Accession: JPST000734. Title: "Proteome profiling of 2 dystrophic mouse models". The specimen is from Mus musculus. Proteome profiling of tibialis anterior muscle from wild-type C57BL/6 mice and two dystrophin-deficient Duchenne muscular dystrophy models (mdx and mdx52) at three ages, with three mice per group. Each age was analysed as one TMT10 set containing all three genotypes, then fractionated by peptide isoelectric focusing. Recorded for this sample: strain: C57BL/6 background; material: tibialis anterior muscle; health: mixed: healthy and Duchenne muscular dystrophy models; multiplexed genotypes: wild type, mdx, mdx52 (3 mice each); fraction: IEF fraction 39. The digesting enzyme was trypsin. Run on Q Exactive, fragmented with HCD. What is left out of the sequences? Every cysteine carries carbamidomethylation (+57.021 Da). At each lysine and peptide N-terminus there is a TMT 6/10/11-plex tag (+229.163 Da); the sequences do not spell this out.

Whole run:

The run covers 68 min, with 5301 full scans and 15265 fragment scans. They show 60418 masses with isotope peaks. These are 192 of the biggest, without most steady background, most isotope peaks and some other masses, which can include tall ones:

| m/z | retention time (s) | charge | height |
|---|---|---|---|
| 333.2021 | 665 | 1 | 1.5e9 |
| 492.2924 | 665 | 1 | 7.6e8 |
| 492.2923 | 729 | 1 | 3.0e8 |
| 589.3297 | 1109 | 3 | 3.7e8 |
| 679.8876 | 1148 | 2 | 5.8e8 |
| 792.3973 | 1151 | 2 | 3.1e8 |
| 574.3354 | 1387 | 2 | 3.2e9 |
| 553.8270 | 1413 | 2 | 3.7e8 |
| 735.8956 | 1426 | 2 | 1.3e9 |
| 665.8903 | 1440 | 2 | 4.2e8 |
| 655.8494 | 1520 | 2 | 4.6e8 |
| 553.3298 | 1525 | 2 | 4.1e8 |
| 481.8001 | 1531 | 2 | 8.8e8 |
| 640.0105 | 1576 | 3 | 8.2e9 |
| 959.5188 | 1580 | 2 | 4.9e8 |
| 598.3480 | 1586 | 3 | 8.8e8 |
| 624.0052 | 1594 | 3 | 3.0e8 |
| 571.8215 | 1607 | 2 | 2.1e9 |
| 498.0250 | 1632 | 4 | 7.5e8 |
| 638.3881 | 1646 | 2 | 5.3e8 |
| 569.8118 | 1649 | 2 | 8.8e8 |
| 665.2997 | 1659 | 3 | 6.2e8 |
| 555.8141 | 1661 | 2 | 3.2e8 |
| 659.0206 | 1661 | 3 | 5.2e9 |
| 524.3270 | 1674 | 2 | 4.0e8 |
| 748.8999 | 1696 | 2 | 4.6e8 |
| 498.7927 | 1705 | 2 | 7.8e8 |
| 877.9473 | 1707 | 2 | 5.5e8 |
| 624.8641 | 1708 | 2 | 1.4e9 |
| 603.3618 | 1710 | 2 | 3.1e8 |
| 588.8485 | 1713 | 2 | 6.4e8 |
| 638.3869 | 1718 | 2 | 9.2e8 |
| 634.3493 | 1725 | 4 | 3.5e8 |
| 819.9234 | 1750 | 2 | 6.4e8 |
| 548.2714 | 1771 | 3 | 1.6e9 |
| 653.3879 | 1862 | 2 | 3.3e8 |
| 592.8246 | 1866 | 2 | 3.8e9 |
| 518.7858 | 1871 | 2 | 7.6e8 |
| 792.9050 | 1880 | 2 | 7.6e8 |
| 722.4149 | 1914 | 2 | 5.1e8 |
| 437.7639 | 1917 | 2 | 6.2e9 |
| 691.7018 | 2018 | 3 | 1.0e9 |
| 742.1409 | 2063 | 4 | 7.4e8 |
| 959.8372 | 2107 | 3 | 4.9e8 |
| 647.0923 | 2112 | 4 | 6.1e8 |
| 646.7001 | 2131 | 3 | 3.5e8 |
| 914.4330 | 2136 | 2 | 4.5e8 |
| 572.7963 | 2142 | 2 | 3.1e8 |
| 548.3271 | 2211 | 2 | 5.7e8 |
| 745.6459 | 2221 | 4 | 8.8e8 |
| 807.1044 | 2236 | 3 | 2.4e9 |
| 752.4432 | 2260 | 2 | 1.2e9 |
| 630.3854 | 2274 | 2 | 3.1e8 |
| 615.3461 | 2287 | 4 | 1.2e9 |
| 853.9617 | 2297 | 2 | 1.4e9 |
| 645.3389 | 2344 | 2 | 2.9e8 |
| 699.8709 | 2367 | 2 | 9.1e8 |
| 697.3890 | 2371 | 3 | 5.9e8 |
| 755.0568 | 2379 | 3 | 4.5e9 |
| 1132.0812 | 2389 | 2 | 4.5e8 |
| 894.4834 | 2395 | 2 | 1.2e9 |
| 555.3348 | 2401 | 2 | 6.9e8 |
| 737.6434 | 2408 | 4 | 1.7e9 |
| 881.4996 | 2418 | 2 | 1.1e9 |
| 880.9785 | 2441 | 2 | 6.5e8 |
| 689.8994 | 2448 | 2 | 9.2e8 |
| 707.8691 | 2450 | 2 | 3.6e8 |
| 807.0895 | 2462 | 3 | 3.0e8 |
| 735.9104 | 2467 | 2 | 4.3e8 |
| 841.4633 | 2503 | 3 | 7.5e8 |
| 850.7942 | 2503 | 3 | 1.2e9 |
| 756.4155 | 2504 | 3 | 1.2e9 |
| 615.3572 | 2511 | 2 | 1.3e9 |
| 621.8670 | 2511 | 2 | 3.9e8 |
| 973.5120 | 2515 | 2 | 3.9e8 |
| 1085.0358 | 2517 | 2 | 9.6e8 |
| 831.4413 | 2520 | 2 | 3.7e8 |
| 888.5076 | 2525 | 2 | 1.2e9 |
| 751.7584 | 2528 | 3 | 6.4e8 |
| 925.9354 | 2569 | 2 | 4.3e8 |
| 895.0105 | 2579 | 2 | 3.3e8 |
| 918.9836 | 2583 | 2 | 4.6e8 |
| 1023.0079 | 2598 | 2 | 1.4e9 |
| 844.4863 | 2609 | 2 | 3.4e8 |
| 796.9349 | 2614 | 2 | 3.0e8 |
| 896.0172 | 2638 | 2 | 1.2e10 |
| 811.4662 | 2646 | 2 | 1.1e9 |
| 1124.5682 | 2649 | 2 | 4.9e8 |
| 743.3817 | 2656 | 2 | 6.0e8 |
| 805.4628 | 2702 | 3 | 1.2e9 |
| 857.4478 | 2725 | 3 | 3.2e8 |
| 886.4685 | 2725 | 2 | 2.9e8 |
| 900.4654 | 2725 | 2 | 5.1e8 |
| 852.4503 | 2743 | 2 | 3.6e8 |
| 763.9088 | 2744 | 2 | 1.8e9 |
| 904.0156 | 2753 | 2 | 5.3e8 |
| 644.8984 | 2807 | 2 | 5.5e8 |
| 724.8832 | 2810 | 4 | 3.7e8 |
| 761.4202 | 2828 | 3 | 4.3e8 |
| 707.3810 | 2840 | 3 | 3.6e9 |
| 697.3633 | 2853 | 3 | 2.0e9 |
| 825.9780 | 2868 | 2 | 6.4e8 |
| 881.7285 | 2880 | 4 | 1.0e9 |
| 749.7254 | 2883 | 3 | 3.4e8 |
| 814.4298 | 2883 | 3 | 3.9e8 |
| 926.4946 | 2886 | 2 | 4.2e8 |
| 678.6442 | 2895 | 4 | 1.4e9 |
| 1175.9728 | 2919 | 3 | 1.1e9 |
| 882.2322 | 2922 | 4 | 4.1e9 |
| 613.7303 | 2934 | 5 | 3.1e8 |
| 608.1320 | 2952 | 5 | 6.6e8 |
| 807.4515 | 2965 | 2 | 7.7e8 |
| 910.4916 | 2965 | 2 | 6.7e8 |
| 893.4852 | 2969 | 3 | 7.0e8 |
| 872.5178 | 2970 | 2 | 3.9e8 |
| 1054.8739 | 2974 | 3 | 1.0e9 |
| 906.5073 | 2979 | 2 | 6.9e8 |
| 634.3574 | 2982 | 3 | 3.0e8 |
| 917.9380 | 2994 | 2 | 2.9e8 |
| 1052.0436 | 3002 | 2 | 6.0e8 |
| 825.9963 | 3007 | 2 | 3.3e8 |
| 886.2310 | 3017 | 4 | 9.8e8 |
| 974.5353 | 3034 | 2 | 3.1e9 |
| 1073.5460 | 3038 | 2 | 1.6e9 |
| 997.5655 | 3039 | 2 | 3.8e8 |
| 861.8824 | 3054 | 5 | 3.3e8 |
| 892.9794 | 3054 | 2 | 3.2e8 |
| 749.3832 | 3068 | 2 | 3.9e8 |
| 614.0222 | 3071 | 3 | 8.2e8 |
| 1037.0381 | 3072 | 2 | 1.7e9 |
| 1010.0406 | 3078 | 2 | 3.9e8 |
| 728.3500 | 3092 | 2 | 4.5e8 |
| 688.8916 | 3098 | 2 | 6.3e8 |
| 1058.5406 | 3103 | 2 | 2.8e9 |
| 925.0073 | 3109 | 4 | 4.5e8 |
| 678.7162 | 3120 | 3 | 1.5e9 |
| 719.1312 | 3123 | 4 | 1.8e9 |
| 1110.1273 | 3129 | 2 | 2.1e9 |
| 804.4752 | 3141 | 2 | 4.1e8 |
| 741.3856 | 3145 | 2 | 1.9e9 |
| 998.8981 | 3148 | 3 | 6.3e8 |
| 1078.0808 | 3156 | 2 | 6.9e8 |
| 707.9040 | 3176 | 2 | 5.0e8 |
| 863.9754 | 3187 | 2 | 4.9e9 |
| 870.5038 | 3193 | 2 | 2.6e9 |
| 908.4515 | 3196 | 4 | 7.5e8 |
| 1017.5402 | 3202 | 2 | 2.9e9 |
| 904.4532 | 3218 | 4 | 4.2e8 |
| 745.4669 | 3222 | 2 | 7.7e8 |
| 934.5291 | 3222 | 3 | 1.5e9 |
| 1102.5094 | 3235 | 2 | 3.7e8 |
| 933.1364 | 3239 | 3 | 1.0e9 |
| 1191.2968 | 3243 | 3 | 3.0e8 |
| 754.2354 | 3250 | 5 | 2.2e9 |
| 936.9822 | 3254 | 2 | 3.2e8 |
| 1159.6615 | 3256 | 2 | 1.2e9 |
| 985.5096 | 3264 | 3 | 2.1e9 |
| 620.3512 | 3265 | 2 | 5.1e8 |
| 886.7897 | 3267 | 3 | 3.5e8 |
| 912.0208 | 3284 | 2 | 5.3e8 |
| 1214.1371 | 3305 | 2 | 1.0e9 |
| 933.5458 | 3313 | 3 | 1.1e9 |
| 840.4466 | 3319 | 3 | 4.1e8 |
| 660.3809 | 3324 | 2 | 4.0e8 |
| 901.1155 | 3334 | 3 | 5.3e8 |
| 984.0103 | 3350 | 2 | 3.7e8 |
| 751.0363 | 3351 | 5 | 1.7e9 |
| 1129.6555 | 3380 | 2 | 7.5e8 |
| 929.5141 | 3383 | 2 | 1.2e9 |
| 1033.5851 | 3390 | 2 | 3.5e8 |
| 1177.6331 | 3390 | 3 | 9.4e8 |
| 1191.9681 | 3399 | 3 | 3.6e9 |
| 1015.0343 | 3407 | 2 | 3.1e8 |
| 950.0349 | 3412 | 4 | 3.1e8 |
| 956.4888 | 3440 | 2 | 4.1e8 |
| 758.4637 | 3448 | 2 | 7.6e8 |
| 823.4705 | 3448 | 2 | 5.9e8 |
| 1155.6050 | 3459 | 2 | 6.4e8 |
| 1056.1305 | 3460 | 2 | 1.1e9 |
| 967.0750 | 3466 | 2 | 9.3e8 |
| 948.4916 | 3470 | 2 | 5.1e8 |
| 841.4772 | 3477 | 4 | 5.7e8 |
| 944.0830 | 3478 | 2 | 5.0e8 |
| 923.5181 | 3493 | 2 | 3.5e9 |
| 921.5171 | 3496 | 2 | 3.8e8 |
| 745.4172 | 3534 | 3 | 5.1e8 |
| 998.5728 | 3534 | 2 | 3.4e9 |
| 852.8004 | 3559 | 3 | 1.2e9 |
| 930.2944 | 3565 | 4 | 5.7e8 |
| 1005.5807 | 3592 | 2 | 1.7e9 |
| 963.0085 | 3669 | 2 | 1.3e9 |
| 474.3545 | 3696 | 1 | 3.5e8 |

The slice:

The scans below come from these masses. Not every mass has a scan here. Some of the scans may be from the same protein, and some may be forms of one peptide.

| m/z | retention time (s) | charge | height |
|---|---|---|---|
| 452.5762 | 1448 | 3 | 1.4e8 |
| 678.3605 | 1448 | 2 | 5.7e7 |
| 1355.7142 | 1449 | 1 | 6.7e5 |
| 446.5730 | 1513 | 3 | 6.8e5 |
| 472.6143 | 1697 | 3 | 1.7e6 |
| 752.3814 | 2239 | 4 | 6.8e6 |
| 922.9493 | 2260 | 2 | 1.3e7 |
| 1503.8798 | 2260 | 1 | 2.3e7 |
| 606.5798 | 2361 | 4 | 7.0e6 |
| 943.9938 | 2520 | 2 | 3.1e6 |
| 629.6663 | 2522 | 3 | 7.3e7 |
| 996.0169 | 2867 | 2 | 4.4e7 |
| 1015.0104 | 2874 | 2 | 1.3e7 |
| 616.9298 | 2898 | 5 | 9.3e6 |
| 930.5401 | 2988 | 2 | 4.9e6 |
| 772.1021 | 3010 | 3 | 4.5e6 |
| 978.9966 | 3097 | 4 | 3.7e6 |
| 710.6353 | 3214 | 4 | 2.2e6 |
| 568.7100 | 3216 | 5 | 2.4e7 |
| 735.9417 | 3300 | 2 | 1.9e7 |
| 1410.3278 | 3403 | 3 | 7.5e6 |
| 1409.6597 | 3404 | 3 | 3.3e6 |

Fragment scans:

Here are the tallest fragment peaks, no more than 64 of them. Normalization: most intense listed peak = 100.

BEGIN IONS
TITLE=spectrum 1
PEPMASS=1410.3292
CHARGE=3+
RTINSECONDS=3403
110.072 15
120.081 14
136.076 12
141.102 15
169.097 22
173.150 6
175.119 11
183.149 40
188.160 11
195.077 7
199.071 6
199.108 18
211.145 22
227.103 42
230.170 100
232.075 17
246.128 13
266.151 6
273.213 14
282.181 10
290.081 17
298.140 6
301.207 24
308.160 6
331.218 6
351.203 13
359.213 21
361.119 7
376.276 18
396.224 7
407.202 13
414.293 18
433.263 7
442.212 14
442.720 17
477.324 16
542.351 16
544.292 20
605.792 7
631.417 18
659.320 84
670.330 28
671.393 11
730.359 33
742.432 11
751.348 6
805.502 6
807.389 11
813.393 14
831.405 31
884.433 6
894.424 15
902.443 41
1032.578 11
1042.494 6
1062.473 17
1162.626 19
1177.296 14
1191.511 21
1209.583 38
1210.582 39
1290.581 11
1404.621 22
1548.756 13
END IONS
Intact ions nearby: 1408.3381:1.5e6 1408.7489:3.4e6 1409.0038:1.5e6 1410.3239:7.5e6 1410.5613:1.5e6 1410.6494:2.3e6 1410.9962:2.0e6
Rank 1: EGQDATACEVNPLACLSQTATCAPEIPAFSHGGFAYR at M+3 [probable, 90%]
Peak labels: 175.119: y1 +R, 670.330: y6, 807.389: y7 +H, 894.424: y8 +S, 1209.583: y11 +PAF, 1548.756: y14 +PEI, 359.213: b1 +E, 544.292: b3 +GQ, 659.320: b4 +D, 730.359: b5 +A, 831.405: b6 +T, 902.443: b7 +A, 1062.473: b8 +C, 1191.511: b9 +E, 1290.581: b10 +V, 1404.621: b11 +N, 813.393: b6-H2O, 884.433: b7-H2O, 331.218: a1, 141.102: int. AP-CO, 169.097: int. AP, 183.149: int. PL-CO, 199.108: int. PE-CO, 211.145: int. PL, 227.103: int. PE, 232.075: int. AC, 282.181: int. PLA, 290.081: int. CE, 298.140: int. APE, 361.119: int. ACE, 396.224: int. NPLA, 442.212: int. PLAC, 110.072: H immonium, 120.081: F immonium, 136.076: Y immonium, 230.170: whole tag, 1210.582: y11 iso1

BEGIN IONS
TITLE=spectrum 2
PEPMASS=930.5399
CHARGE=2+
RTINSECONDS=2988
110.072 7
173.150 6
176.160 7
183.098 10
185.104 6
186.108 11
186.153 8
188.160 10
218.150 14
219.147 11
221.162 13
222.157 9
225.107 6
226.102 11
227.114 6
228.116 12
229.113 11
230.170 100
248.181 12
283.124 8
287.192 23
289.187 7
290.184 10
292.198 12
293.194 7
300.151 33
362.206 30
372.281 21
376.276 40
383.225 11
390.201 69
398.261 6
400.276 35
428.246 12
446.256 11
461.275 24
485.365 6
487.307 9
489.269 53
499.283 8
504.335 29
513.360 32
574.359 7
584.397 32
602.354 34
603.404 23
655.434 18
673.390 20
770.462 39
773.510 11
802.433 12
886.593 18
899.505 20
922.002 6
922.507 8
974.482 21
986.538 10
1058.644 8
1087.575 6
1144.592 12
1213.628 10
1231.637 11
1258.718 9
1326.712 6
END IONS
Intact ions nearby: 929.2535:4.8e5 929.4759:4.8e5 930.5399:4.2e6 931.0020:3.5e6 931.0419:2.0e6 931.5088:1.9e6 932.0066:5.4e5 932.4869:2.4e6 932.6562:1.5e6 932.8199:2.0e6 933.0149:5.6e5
Rank 1: CVIAEGDLGIVQK [secure, 99%]
Peak labels: 376.276: y1 +K, 504.335: y2 +Q, 603.404: y3 +V, 773.510: y5 +GI, 886.593: y6 +L, 1058.644: y8 +GD, 1258.718: y10 +AE, 390.201: b1 +C, 489.269: b2 +V, 602.354: b3 +I, 673.390: b4 +A, 802.433: b5 +E, 974.482: b7 +GD, 1087.575: b8 +L, 1144.592: b9 +G, 487.307: y2-NH3, 362.206: a1, 461.275: a2, 574.359: a3, 230.170: whole tag

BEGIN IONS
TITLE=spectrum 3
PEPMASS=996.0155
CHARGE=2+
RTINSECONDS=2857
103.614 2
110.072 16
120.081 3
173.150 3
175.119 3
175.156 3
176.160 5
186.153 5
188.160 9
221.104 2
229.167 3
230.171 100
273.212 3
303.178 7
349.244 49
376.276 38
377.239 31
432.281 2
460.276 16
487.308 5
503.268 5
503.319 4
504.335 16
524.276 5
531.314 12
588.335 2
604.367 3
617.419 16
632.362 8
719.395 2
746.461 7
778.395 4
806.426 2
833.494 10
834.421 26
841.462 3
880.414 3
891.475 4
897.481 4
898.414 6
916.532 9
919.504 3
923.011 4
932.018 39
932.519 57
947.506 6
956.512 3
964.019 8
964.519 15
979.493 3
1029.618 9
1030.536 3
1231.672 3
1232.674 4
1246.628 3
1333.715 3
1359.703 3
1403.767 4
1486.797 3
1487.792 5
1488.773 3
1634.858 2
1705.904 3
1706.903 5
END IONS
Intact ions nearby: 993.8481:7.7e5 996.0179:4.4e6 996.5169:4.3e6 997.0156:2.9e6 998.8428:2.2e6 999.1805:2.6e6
Rank 1: FM[Oxidation]ATSDLM[Oxidation]SELQK [secure, 99%]
Peak labels: 376.276: y1 +K, 504.335: y2 +Q, 617.419: y3 +L, 746.461: y4 +E, 833.494: y5 +S, 377.239: b1 +F, 524.276: b2 +M[Oxidation], 898.414: b6, 487.308: y2-NH3, 916.532: y6-CH4SO, 1029.618: y7-CH4SO, 1231.672: y9-CH4SO, 1403.767: y11-CH4SO, 460.276: b2-CH4SO, 531.314: b3-CH4SO, 632.362: b4-CH4SO, 719.395: b5-CH4SO, 834.421: b6-CH4SO, 880.414: b6-H2O, 947.506: b7-CH4SO, 349.244: a1, 964.019: precursor-CH4SO 2+, 120.081: F immonium, 230.171: whole tag, 964.519: precursor-CH4SO 2+ iso1, 1232.674: y9-CH4SO iso1

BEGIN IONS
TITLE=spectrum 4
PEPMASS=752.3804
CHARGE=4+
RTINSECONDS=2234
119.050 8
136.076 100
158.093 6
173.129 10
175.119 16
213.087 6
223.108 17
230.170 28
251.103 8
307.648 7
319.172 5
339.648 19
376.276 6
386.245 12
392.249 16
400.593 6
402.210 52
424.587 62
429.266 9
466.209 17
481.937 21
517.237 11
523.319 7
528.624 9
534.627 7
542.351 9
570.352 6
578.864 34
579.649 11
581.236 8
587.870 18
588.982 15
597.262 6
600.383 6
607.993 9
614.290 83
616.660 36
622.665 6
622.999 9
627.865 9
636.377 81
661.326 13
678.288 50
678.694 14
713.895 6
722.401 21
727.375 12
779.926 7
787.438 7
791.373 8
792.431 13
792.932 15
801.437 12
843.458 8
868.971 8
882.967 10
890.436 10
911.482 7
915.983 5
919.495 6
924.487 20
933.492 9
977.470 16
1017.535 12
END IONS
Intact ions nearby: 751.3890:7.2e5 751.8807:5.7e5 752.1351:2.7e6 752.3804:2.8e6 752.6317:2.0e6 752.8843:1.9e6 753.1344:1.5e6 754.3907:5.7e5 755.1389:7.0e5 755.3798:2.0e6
Rank 1: KANIRDN[Deamidated]GDGTYTVSYLPDM[Oxidation]SGR at M+1 [favoured, 75%]; or other [outside chance, 25%]
Peak labels: 175.119: y1 +R, 319.172: y3 +SG, 466.209: y4 +M[Oxidation], 581.236: y5 +D, 678.288: y6 +P, 339.648: y6 2+, 791.373: y7 +L, 578.864: b6 2+, 386.245: b6 3+, 636.377: b7 2+ +N[Deamidated], 424.587: b7 3+, 722.401: b9 2+ +GD, 481.937: b9 3+, 801.437: b11 2+ +GT, 534.627: b11 3+, 882.967: b12 2+ +Y, 588.982: b12 3+, 933.492: b13 2+ +T, 622.665: b13 3+, 158.093: y1-NH3, 402.210: y4-CH4SO, 517.237: y5-CH4SO, 614.290: y6-CH4SO, 307.648: y6-CH4SO 2+, 727.375: y7-CH4SO, 890.436: y8-CH4SO, 977.470: y9-CH4SO, 570.352: b6-NH3 2+, 627.865: b7-NH3 2+, 713.895: b9-NH3 2+, 792.431: b11-H2O 2+, 924.487: b13-H2O 2+, 1017.535: b15-H2O 2+, 213.087: int. PD, 223.108: int. SY-CO, 251.103: int. SY, 136.076: Y immonium, 230.170: whole tag, 622.999: b13 3+ iso1, 792.932: b11-H2O 2+ iso1

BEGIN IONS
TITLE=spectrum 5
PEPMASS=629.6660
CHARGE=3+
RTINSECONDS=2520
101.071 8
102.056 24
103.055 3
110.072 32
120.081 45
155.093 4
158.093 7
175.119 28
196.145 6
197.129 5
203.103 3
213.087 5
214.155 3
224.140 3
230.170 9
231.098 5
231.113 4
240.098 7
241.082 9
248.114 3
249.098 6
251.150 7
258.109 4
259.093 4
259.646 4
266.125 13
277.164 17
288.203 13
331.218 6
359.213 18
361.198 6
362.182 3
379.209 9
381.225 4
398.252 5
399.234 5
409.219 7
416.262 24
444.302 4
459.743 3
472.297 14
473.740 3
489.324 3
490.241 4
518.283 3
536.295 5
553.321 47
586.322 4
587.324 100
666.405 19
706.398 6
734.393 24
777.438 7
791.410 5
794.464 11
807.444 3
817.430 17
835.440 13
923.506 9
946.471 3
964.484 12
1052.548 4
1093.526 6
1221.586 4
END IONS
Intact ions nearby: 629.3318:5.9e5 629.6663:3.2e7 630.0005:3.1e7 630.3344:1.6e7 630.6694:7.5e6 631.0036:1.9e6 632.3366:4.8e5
Rank 1: ELDFTEEQIHQIR [secure, 99%]
Peak labels: 175.119: y1 +R, 288.203: y2 +I, 416.262: y3 +Q, 553.321: y4 +H, 277.164: y4 2+, 666.405: y5 +I, 794.464: y6 +Q, 923.506: y7 +E, 1052.548: y8 +E, 359.213: b1 +E, 472.297: b2 +L, 587.324: b3 +D, 734.393: b4 +F, 835.440: b5 +T, 964.484: b6 +E, 1093.526: b7 +E, 1221.586: b8 +Q, 158.093: y1-NH3, 398.252: y3-H2O, 399.234: y3-NH3, 536.295: y4-NH3, 777.438: y6-NH3, 817.430: b5-H2O, 946.471: b6-H2O, 331.218: a1, 444.302: a2, 706.398: a4, 807.444: a5, 203.103: int. TE-CO, 213.087: int. TE-H2O, 231.098: int. TE, 240.098: int. EQ-H2O, 241.082: int. EE-H2O, 251.150: int. IH, 258.109: int. EQ, 259.093: int. EE, 266.125: int. HQ, 379.209: int. QIH, 101.071: Q immonium, 102.056: E immonium, 110.072: H immonium, 120.081: F immonium, 230.170: whole tag

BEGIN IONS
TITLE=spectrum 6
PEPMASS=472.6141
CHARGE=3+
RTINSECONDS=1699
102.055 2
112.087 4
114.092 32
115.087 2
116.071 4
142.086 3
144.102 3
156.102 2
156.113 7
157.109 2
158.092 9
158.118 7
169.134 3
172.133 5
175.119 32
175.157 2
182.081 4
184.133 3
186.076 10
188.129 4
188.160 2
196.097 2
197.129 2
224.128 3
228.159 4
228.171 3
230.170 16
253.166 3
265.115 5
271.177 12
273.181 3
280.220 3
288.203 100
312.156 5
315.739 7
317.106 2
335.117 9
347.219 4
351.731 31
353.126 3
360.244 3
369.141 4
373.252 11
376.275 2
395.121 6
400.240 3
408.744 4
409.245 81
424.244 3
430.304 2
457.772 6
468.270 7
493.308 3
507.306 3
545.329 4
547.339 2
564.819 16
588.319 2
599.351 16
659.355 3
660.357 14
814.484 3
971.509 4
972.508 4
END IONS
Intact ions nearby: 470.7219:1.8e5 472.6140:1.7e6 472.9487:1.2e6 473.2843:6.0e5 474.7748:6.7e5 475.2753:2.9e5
Rank 1: KDDPVDLR [secure, 99%]
Peak labels: 175.119: y1 +R, 288.203: y2 +L, 599.351: y5 +PVD, 351.731: b2 2+ +KD, 409.245: b3 2+ +D, 457.772: b4 2+ +P, 507.306: b5 2+ +V, 564.819: b6 2+ +D, 157.109: y1-H2O, 158.092: y1-NH3, 271.177: y2-NH3, 400.240: b3-H2O 2+, 169.134: int. PV-CO, 197.129: int. PV, 312.156: int. DPV, 112.087: R-NH3 immonium, 230.170: whole tag

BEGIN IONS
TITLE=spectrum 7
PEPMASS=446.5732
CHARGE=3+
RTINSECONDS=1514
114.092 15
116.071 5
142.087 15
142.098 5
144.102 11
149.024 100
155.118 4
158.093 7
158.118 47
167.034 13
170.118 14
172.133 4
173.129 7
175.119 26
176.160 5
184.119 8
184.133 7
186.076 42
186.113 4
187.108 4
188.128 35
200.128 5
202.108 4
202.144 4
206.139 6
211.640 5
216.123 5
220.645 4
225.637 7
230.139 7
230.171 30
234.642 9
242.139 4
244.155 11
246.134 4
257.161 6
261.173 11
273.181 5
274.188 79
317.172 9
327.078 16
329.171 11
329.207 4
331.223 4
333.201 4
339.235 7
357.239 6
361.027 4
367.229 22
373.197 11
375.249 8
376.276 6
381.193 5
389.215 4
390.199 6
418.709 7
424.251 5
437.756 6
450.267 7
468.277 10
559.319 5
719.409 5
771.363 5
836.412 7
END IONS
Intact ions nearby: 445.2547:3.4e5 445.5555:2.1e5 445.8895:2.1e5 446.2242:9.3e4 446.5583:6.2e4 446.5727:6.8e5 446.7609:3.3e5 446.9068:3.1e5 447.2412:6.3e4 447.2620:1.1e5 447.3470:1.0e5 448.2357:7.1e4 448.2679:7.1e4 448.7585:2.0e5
Rank 1: HTVD[Dehydrated]DGLDVR [uncertain, 45%]; or HTVDD[Dehydrated]GLDVR [uncertain, 45%]
Peak labels (best match): 175.119: y1 +R, 274.188: y2 +V, 389.215: y3 +D, 559.319: y5 +GL, 771.363: y7 +D[Dehydrated]D, 367.229: b1 +H, 184.119: b1 2+, 468.277: b2 +T, 234.642: b2 2+, 390.199: b5 2+ +VD[Dehydrated]D, 836.412: b6 +G, 418.709: b6 2+, 158.093: y1-NH3, 257.161: y2-NH3, 450.267: b2-H2O, 225.637: b2-H2O 2+, 381.193: b5-H2O 2+, 339.235: a1, 230.171: whole tag

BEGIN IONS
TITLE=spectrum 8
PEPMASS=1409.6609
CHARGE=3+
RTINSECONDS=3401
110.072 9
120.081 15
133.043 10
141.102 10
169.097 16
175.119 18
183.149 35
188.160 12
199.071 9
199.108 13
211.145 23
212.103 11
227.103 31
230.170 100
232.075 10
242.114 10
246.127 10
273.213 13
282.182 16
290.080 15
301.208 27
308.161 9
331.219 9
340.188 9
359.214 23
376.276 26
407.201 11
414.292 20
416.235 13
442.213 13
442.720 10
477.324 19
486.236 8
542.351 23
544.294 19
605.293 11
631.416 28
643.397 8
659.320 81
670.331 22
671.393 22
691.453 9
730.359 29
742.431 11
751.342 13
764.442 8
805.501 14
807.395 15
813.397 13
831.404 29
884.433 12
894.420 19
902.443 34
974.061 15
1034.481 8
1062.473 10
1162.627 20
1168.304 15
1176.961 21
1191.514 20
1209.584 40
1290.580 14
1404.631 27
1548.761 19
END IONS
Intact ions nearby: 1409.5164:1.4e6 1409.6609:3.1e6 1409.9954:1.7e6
Rank 1: EGQDATACEVNPLACLSQTATCAPEIPAFSHGGFAYR at M+1 [probable, 90%]
Peak labels: 175.119: y1 +R, 670.331: y6, 807.395: y7 +H, 894.420: y8 +S, 1209.584: y11 +PAF, 605.293: y11 2+, 1548.761: y14 +PEI, 359.214: b1 +E, 416.235: b2 +G, 544.294: b3 +Q, 659.320: b4 +D, 730.359: b5 +A, 831.404: b6 +T, 902.443: b7 +A, 1062.473: b8 +C, 1191.514: b9 +E, 1290.580: b10 +V, 1404.631: b11 +N, 813.397: b6-H2O, 884.433: b7-H2O, 331.219: a1, 1034.481: a8, 141.102: int. AP-CO, 169.097: int. AP, 183.149: int. PL-CO, 199.108: int. PE-CO, 211.145: int. PL, 212.103: int. NP, 227.103: int. PE, 232.075: int. AC, 282.182: int. PLA, 290.080: int. CE, 340.188: int. PEI, 442.213: int. PLAC, 110.072: H immonium, 120.081: F immonium, 133.043: C(cam) immonium, 230.170: whole tag

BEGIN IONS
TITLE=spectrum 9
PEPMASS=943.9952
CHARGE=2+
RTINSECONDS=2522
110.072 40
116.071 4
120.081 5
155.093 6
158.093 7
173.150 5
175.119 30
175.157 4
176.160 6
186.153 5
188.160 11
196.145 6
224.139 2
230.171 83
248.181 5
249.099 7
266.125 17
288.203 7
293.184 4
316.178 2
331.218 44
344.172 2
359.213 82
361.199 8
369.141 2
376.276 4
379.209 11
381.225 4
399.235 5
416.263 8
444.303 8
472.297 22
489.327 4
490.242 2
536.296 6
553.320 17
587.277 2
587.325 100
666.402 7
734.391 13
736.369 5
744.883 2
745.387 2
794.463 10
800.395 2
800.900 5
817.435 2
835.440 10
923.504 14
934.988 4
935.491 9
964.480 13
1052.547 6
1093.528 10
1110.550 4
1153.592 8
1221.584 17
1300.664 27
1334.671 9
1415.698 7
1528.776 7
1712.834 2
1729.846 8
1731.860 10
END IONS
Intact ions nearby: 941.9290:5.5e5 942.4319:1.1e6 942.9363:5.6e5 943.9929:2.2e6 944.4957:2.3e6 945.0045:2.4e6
Same neutral mass as scan 5, in a different charge state and at about the same time. Shared peaks include scan 5's y1, y2, y3, y4, y5, y6, y7 and y8.
Rank 1: ELDFTEEQIHQIR [secure, 99%]
Peak labels: 175.119: y1 +R, 288.203: y2 +I, 416.263: y3 +Q, 553.320: y4 +H, 666.402: y5 +I, 794.463: y6 +Q, 923.504: y7 +E, 1052.547: y8 +E, 1153.592: y9 +T, 1300.664: y10 +F, 1415.698: y11 +D, 1528.776: y12 +L, 359.213: b1 +E, 472.297: b2 +L, 587.325: b3 +D, 734.391: b4 +F, 835.440: b5 +T, 964.480: b6 +E, 1093.528: b7 +E, 1221.584: b8 +Q, 1334.671: b9 +I, 736.369: b10 2+ +H, 800.395: b11 2+ +Q, 158.093: y1-NH3, 399.235: y3-NH3, 536.296: y4-NH3, 817.435: b5-H2O, 331.218: a1, 444.303: a2, 934.988: precursor-H2O 2+, 935.491: precursor-NH3 2+, 266.125: int. HQ, 379.209: int. QIH, 110.072: H immonium, 120.081: F immonium, 230.171: whole tag

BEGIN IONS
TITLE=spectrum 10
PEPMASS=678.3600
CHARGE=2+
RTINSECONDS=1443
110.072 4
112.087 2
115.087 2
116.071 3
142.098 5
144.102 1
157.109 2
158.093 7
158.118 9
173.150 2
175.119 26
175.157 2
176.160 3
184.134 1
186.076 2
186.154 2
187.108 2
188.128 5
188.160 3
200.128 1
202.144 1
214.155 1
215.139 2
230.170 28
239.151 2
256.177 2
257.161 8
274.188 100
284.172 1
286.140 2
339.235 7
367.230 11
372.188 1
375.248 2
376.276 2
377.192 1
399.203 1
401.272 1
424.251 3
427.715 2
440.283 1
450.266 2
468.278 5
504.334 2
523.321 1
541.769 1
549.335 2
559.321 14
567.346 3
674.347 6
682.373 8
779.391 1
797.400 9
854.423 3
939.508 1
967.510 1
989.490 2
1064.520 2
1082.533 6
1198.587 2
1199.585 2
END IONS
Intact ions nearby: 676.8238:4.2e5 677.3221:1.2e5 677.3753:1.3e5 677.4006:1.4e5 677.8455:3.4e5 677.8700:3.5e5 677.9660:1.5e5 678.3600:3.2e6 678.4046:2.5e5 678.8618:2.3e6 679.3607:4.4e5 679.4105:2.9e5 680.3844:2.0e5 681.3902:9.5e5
Rank 1: HTVDDGLDVR [secure, 99%]
Peak labels: 175.119: y1 +R, 274.188: y2 +V, 559.321: y5 +GLD, 674.347: y6 +D, 989.490: y9 +TVD, 367.230: b1 +H, 468.278: b2 +T, 567.346: b3 +V, 682.373: b4 +D, 797.400: b5 +D, 399.203: b5 2+, 854.423: b6 +G, 427.715: b6 2+, 967.510: b7 +L, 1082.533: b8 +D, 541.769: b8 2+, 157.109: y1-H2O, 158.093: y1-NH3, 256.177: y2-H2O, 257.161: y2-NH3, 372.188: y3-NH3, 450.266: b2-H2O, 549.335: b3-H2O, 779.391: b5-H2O, 1064.520: b8-H2O, 339.235: a1, 440.283: a2, 939.508: a7, 286.140: int. DGL, 110.072: H immonium, 112.087: R-NH3 immonium, 230.170: whole tag

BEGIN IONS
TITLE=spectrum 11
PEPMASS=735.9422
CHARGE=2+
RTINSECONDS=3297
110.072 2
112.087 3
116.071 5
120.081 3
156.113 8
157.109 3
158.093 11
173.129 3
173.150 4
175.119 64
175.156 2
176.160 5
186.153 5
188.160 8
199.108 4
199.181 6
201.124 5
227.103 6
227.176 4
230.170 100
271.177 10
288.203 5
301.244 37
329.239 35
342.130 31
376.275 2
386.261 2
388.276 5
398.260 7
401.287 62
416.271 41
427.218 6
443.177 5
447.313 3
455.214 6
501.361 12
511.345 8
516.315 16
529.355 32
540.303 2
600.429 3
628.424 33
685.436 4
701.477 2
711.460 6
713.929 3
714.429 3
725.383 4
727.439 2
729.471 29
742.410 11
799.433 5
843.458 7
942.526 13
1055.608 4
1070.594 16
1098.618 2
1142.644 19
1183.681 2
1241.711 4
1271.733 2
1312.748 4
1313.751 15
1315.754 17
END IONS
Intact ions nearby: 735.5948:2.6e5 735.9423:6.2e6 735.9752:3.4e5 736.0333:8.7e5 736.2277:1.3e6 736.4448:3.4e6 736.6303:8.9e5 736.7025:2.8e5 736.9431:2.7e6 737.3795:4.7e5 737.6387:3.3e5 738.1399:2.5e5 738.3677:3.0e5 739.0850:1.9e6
Rank 1: VSIVTPEDILR [secure, 99%]
Peak labels: 175.119: y1 +R, 288.203: y2 +L, 401.287: y3 +I, 516.315: y4 +D, 742.410: y6 +PE, 843.458: y7 +T, 942.526: y8 +V, 1055.608: y9 +I, 1142.644: y10 +S, 329.239: b1 +V, 416.271: b2 +S, 529.355: b3 +I, 628.424: b4 +V, 729.471: b5 +T, 1070.594: b8 +PED, 1183.681: b9 +I, 157.109: y1-H2O, 158.093: y1-NH3, 271.177: y2-NH3, 725.383: y6-NH3, 398.260: b2-H2O, 511.345: b3-H2O, 711.460: b5-H2O, 301.244: a1, 388.276: a2, 501.361: a3, 600.429: a4, 701.477: a5, 173.129: int. SI-CO, 199.108: int. TP, 199.181: int. IL-CO, 201.124: int. SI, 227.103: int. PE, 227.176: int. IL, 342.130: int. PED, 427.218: int. VTPE, 443.177: int. TPED, 455.214: int. PEDI, 112.087: R-NH3 immonium, 230.170: whole tag

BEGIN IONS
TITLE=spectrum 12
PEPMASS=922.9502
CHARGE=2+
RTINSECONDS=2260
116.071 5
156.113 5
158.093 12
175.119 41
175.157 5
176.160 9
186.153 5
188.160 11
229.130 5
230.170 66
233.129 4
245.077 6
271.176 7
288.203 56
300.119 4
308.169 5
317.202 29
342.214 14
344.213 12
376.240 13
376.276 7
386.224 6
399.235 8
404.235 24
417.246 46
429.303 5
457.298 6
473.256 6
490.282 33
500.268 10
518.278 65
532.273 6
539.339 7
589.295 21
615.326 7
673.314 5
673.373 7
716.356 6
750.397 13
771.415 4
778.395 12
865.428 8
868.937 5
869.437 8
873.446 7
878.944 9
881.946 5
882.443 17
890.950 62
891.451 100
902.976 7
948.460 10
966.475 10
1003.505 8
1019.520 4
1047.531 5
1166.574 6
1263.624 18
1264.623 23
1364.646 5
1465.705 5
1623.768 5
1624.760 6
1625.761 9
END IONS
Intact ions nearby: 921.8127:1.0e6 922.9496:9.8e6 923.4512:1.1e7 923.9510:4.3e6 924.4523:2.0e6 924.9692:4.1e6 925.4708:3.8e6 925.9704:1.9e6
Rank 1: SSNPYSTVTM[Oxidation]DELR [secure, 99%]
Peak labels: 175.119: y1 +R, 288.203: y2 +L, 417.246: y3 +E, 532.273: y4 +D, 317.202: b1 +S, 404.235: b2 +S, 518.278: b3 +N, 615.326: b4 +P, 778.395: b5 +Y, 865.428: b6 +S, 966.475: b7 +T, 158.093: y1-NH3, 271.176: y2-NH3, 399.235: y3-H2O, 716.356: y6-CH4SO, 1003.505: y9-CH4SO, 1166.574: y10-CH4SO, 1263.624: y11-CH4SO, 386.224: b2-H2O, 500.268: b3-H2O, 948.460: b7-H2O, 1047.531: b8-H2O, 1364.646: b11-CH4SO, 376.240: a2, 490.282: a3, 750.397: a5, 890.950: precursor-CH4SO 2+, 245.077: int. DE, 230.170: whole tag, 891.451: precursor-CH4SO 2+ iso1, 1264.623: y11-CH4SO iso1

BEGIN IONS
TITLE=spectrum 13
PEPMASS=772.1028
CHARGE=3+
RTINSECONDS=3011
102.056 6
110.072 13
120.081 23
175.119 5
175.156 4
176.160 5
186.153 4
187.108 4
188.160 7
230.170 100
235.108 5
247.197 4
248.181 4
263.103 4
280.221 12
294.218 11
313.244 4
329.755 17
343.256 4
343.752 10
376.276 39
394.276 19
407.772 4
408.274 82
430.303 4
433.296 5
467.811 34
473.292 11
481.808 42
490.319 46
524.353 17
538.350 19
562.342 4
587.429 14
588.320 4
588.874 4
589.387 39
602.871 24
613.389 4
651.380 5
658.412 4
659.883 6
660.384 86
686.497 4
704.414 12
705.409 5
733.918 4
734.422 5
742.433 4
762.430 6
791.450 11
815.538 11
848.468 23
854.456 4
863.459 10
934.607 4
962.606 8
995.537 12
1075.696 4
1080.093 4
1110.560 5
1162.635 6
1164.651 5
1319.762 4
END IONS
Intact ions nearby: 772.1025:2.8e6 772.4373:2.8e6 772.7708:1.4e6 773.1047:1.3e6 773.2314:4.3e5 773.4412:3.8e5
Rank 1: KVEFLEDFGSDVNK [secure, 99%]
Peak labels: 376.276: y1 +K, 490.319: y2 +N, 589.387: y3 +V, 704.414: y4 +D, 791.450: y5 +S, 848.468: y6 +G, 995.537: y7 +F, 1110.560: y8 +D, 587.429: b1 +K, 294.218: b1 2+, 686.497: b2 +V, 343.752: b2 2+, 815.538: b3 +E, 408.274: b3 2+, 962.606: b4 +F, 481.808: b4 2+, 1075.696: b5 +L, 538.350: b5 2+, 602.871: b6 2+ +E, 1319.762: b7 +D, 660.384: b7 2+, 733.918: b8 2+ +F, 762.430: b9 2+ +G, 863.459: b11 2+ +SD, 473.292: y2-NH3, 651.380: b7-H2O 2+, 854.456: b11-H2O 2+, 934.607: a4, 235.108: int. DF-CO, 263.103: int. DF, 102.056: E immonium, 120.081: F immonium, 230.170: whole tag, 734.422: b8 2+ iso1

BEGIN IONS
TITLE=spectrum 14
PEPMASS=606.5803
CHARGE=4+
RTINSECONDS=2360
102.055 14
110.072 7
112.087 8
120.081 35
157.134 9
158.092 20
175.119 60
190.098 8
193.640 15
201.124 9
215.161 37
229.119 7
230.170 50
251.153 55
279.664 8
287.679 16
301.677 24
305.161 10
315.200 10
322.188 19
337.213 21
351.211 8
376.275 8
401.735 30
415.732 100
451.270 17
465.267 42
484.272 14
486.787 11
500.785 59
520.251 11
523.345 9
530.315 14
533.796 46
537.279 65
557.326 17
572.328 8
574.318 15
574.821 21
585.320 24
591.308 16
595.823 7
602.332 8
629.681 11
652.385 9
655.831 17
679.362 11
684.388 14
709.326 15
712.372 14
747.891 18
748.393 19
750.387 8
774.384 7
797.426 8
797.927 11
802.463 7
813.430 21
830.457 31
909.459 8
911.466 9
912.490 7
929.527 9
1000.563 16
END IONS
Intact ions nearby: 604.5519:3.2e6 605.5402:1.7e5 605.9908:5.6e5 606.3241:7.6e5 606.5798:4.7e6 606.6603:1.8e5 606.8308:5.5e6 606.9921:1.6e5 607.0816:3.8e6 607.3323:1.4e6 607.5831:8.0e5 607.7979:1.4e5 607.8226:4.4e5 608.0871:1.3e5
Rank 1: RDTVEVALEDKGDNTFR [secure, 99%]
Peak labels: 175.119: y1 +R, 322.188: y2 +F, 537.279: y4 +NT, 709.326: y6 +GD, 533.796: y7 2+ +K, 591.308: y8 2+ +D, 655.831: y9 2+ +E, 712.372: y10 2+ +L, 747.891: y11 2+ +A, 797.426: y12 2+ +V, 193.640: b1 2+ +R, 251.153: b2 2+ +D, 301.677: b3 2+ +T, 351.211: b4 2+ +V, 830.457: b5 +E, 415.732: b5 2+, 929.527: b6 +V, 465.267: b6 2+, 1000.563: b7 +A, 500.785: b7 2+, 557.326: b8 2+ +L, 679.362: b10 2+ +ED, 572.328: b11 3+ +K, 629.681: b13 3+ +GD, 158.092: y1-NH3, 305.161: y2-NH3, 520.251: y4-NH3, 484.272: b2-NH3, 585.320: b3-NH3, 684.388: b4-NH3, 813.430: b5-NH3, 802.463: a5, 201.124: int. TV, 229.119: int. VE, 530.315: int. DKG, 602.332: int. EDK, 102.055: E immonium, 112.087: R-NH3 immonium, 120.081: F immonium, 230.170: whole tag, 748.393: y11 2+ iso1, 797.927: y12 2+ iso1

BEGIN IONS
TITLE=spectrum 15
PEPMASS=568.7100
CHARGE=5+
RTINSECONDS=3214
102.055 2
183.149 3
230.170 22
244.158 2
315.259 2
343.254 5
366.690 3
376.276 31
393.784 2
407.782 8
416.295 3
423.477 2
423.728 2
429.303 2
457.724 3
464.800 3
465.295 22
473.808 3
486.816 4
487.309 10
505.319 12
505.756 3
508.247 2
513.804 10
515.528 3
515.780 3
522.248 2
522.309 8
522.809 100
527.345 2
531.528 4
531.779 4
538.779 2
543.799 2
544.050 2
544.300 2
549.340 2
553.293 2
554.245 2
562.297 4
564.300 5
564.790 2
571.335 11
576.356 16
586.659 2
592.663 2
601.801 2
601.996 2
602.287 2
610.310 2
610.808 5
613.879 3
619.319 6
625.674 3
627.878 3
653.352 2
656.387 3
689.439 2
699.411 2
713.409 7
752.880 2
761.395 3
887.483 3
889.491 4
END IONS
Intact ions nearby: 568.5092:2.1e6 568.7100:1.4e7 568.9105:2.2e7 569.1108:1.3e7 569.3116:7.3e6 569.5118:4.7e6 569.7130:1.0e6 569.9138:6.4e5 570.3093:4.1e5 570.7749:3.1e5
Rank 1: LNKDDPIGNINLAM[Oxidation]EIAEK plus a calcium ion in place of two protons (+37.947 Da), site not determined [probable, 90%]
Peak labels: 376.276: y1 +K, 505.319: y2 +E, 576.356: y3 +A, 689.439: y4 +I, 343.254: b1 +L, 407.782: b3 2+ +NK, 465.295: b4 2+ +D, 522.809: b5 2+ +D, 571.335: b6 2+ +P, 627.878: b7 2+ +I, 656.387: b8 2+ +G, 713.409: b9 2+ +N, 487.309: y2-H2O, 244.158: y2-H2O 2+, 513.804: b5-H2O 2+, 315.259: a1, 429.303: a2, 102.055: E immonium, 230.170: whole tag

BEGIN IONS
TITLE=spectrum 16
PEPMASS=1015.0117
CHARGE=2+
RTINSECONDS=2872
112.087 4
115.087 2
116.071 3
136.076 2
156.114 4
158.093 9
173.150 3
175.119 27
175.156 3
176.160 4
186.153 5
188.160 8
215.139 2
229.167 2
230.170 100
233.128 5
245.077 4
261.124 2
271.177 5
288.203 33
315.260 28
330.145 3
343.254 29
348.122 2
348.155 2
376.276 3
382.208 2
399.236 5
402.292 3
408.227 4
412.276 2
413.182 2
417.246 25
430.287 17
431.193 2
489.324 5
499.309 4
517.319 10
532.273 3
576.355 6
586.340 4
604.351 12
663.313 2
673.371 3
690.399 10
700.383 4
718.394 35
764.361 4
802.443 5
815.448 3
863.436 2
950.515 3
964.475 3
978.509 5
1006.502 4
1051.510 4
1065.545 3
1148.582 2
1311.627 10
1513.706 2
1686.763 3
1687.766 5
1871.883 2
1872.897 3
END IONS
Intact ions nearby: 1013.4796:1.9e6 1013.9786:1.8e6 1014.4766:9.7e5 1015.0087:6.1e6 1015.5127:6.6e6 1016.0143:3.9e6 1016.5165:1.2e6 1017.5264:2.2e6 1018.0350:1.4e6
Compared with scan 12, this peptide measures about 184.12 Da heavier. The peaks in common include that scan's y1, y2, y3 and y4.
Rank 1: ISSSNPYSTVTMDELR [secure, 99%]
Peak labels: 175.119: y1 +R, 288.203: y2 +L, 417.246: y3 +E, 532.273: y4 +D, 663.313: y5 +M, 764.361: y6 +T, 863.436: y7 +V, 964.475: y8 +T, 1051.510: y9 +S, 1311.627: y11 +PY, 1686.763: y15, 343.254: b1 +I, 430.287: b2 +S, 517.319: b3 +S, 604.351: b4 +S, 718.394: b5 +N, 815.448: b6 +P, 978.509: b7 +Y, 1065.545: b8 +S, 158.093: y1-NH3, 271.177: y2-NH3, 399.236: y3-H2O, 412.276: b2-H2O, 499.309: b3-H2O, 586.340: b4-H2O, 700.383: b5-H2O, 1148.582: b9-H2O, 315.260: a1, 402.292: a2, 489.324: a3, 576.355: a4, 690.399: a5, 950.515: a7, 1006.502: precursor-NH3 2+, 233.128: int. PY-CO, 245.077: int. DE, 261.124: int. PY, 330.145: int. PYS-H2O, 348.122: int. TMD, 348.155: int. PYS, 112.087: R-NH3 immonium, 136.076: Y immonium, 230.170: whole tag, 1687.766: y15 iso1

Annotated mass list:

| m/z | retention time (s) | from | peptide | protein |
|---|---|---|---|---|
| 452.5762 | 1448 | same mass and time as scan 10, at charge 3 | HTVDDGLDVR | Cand2 |
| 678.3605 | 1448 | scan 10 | HTVDDGLDVR | Cand2 |
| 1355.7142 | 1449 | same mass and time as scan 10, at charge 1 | HTVDDGLDVR | Cand2 |
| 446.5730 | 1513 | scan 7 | HTVD[Dehydrated]DGLDVR (site uncertain) | Cand2 |
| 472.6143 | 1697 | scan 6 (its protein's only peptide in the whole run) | KDDPVDLR | Thrap3 (rests on one peptide) |
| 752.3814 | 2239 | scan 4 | KANIRDN[Deamidated]GDGTYTVSYLPDM[Oxidation]SGR at M+1 (uncertain) | Flnc, if the peptide is right |
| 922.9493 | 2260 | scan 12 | SSNPYSTVTM[Oxidation]DELR | Actn2 |
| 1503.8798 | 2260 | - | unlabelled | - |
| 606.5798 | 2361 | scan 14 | RDTVEVALEDKGDNTFR | Flnc |
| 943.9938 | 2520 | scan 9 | ELDFTEEQIHQIR | Ank2 |
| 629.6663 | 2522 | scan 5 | ELDFTEEQIHQIR | Ank2 |
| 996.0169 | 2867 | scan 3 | FM[Oxidation]ATSDLM[Oxidation]SELQK | Cand2 |
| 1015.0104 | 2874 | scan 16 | ISSSNPYSTVTMDELR | Actn2 |
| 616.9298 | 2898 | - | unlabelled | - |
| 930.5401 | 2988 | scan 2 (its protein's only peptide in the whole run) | CVIAEGDLGIVQK | Bpnt1 (rests on one peptide) |
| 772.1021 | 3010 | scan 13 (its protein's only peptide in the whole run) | KVEFLEDFGSDVNK | Prpf39 (rests on one peptide) |
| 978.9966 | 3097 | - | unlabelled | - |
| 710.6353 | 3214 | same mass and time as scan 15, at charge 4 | LNKDDPIGNINLAM[Oxidation]EIAEK, carrying a calcium ion in place of two protons (+37.947 Da) at an undetermined site | Actn2 |
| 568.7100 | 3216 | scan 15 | LNKDDPIGNINLAM[Oxidation]EIAEK plus a calcium ion in place of two protons (+37.947 Da), site not determined | Actn2 |
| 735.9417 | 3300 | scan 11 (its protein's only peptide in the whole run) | VSIVTPEDILR | Usp14 (rests on one peptide) |
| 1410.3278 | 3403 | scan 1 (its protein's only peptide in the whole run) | EGQDATACEVNPLACLSQTATCAPEIPAFSHGGFAYR at M+3 | Aoc3 (rests on one peptide) |
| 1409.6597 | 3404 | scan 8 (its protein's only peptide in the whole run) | EGQDATACEVNPLACLSQTATCAPEIPAFSHGGFAYR at M+1 | Aoc3 (rests on one peptide) |

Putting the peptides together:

- Scans 3, 7 and 10: 2 peptides of Cullin-associated NEDD8-dissociated protein 2 (Cand2, Q6ZQ73). These scans cover residues 24-36 and 1077-1086 of its 1235 residues.
- Scans 12, 15 and 16: 3 peptides of Alpha-actinin-2 (Actn2, Q9JI91). These scans cover residues 203-221 and 593-608 of its 894 residues.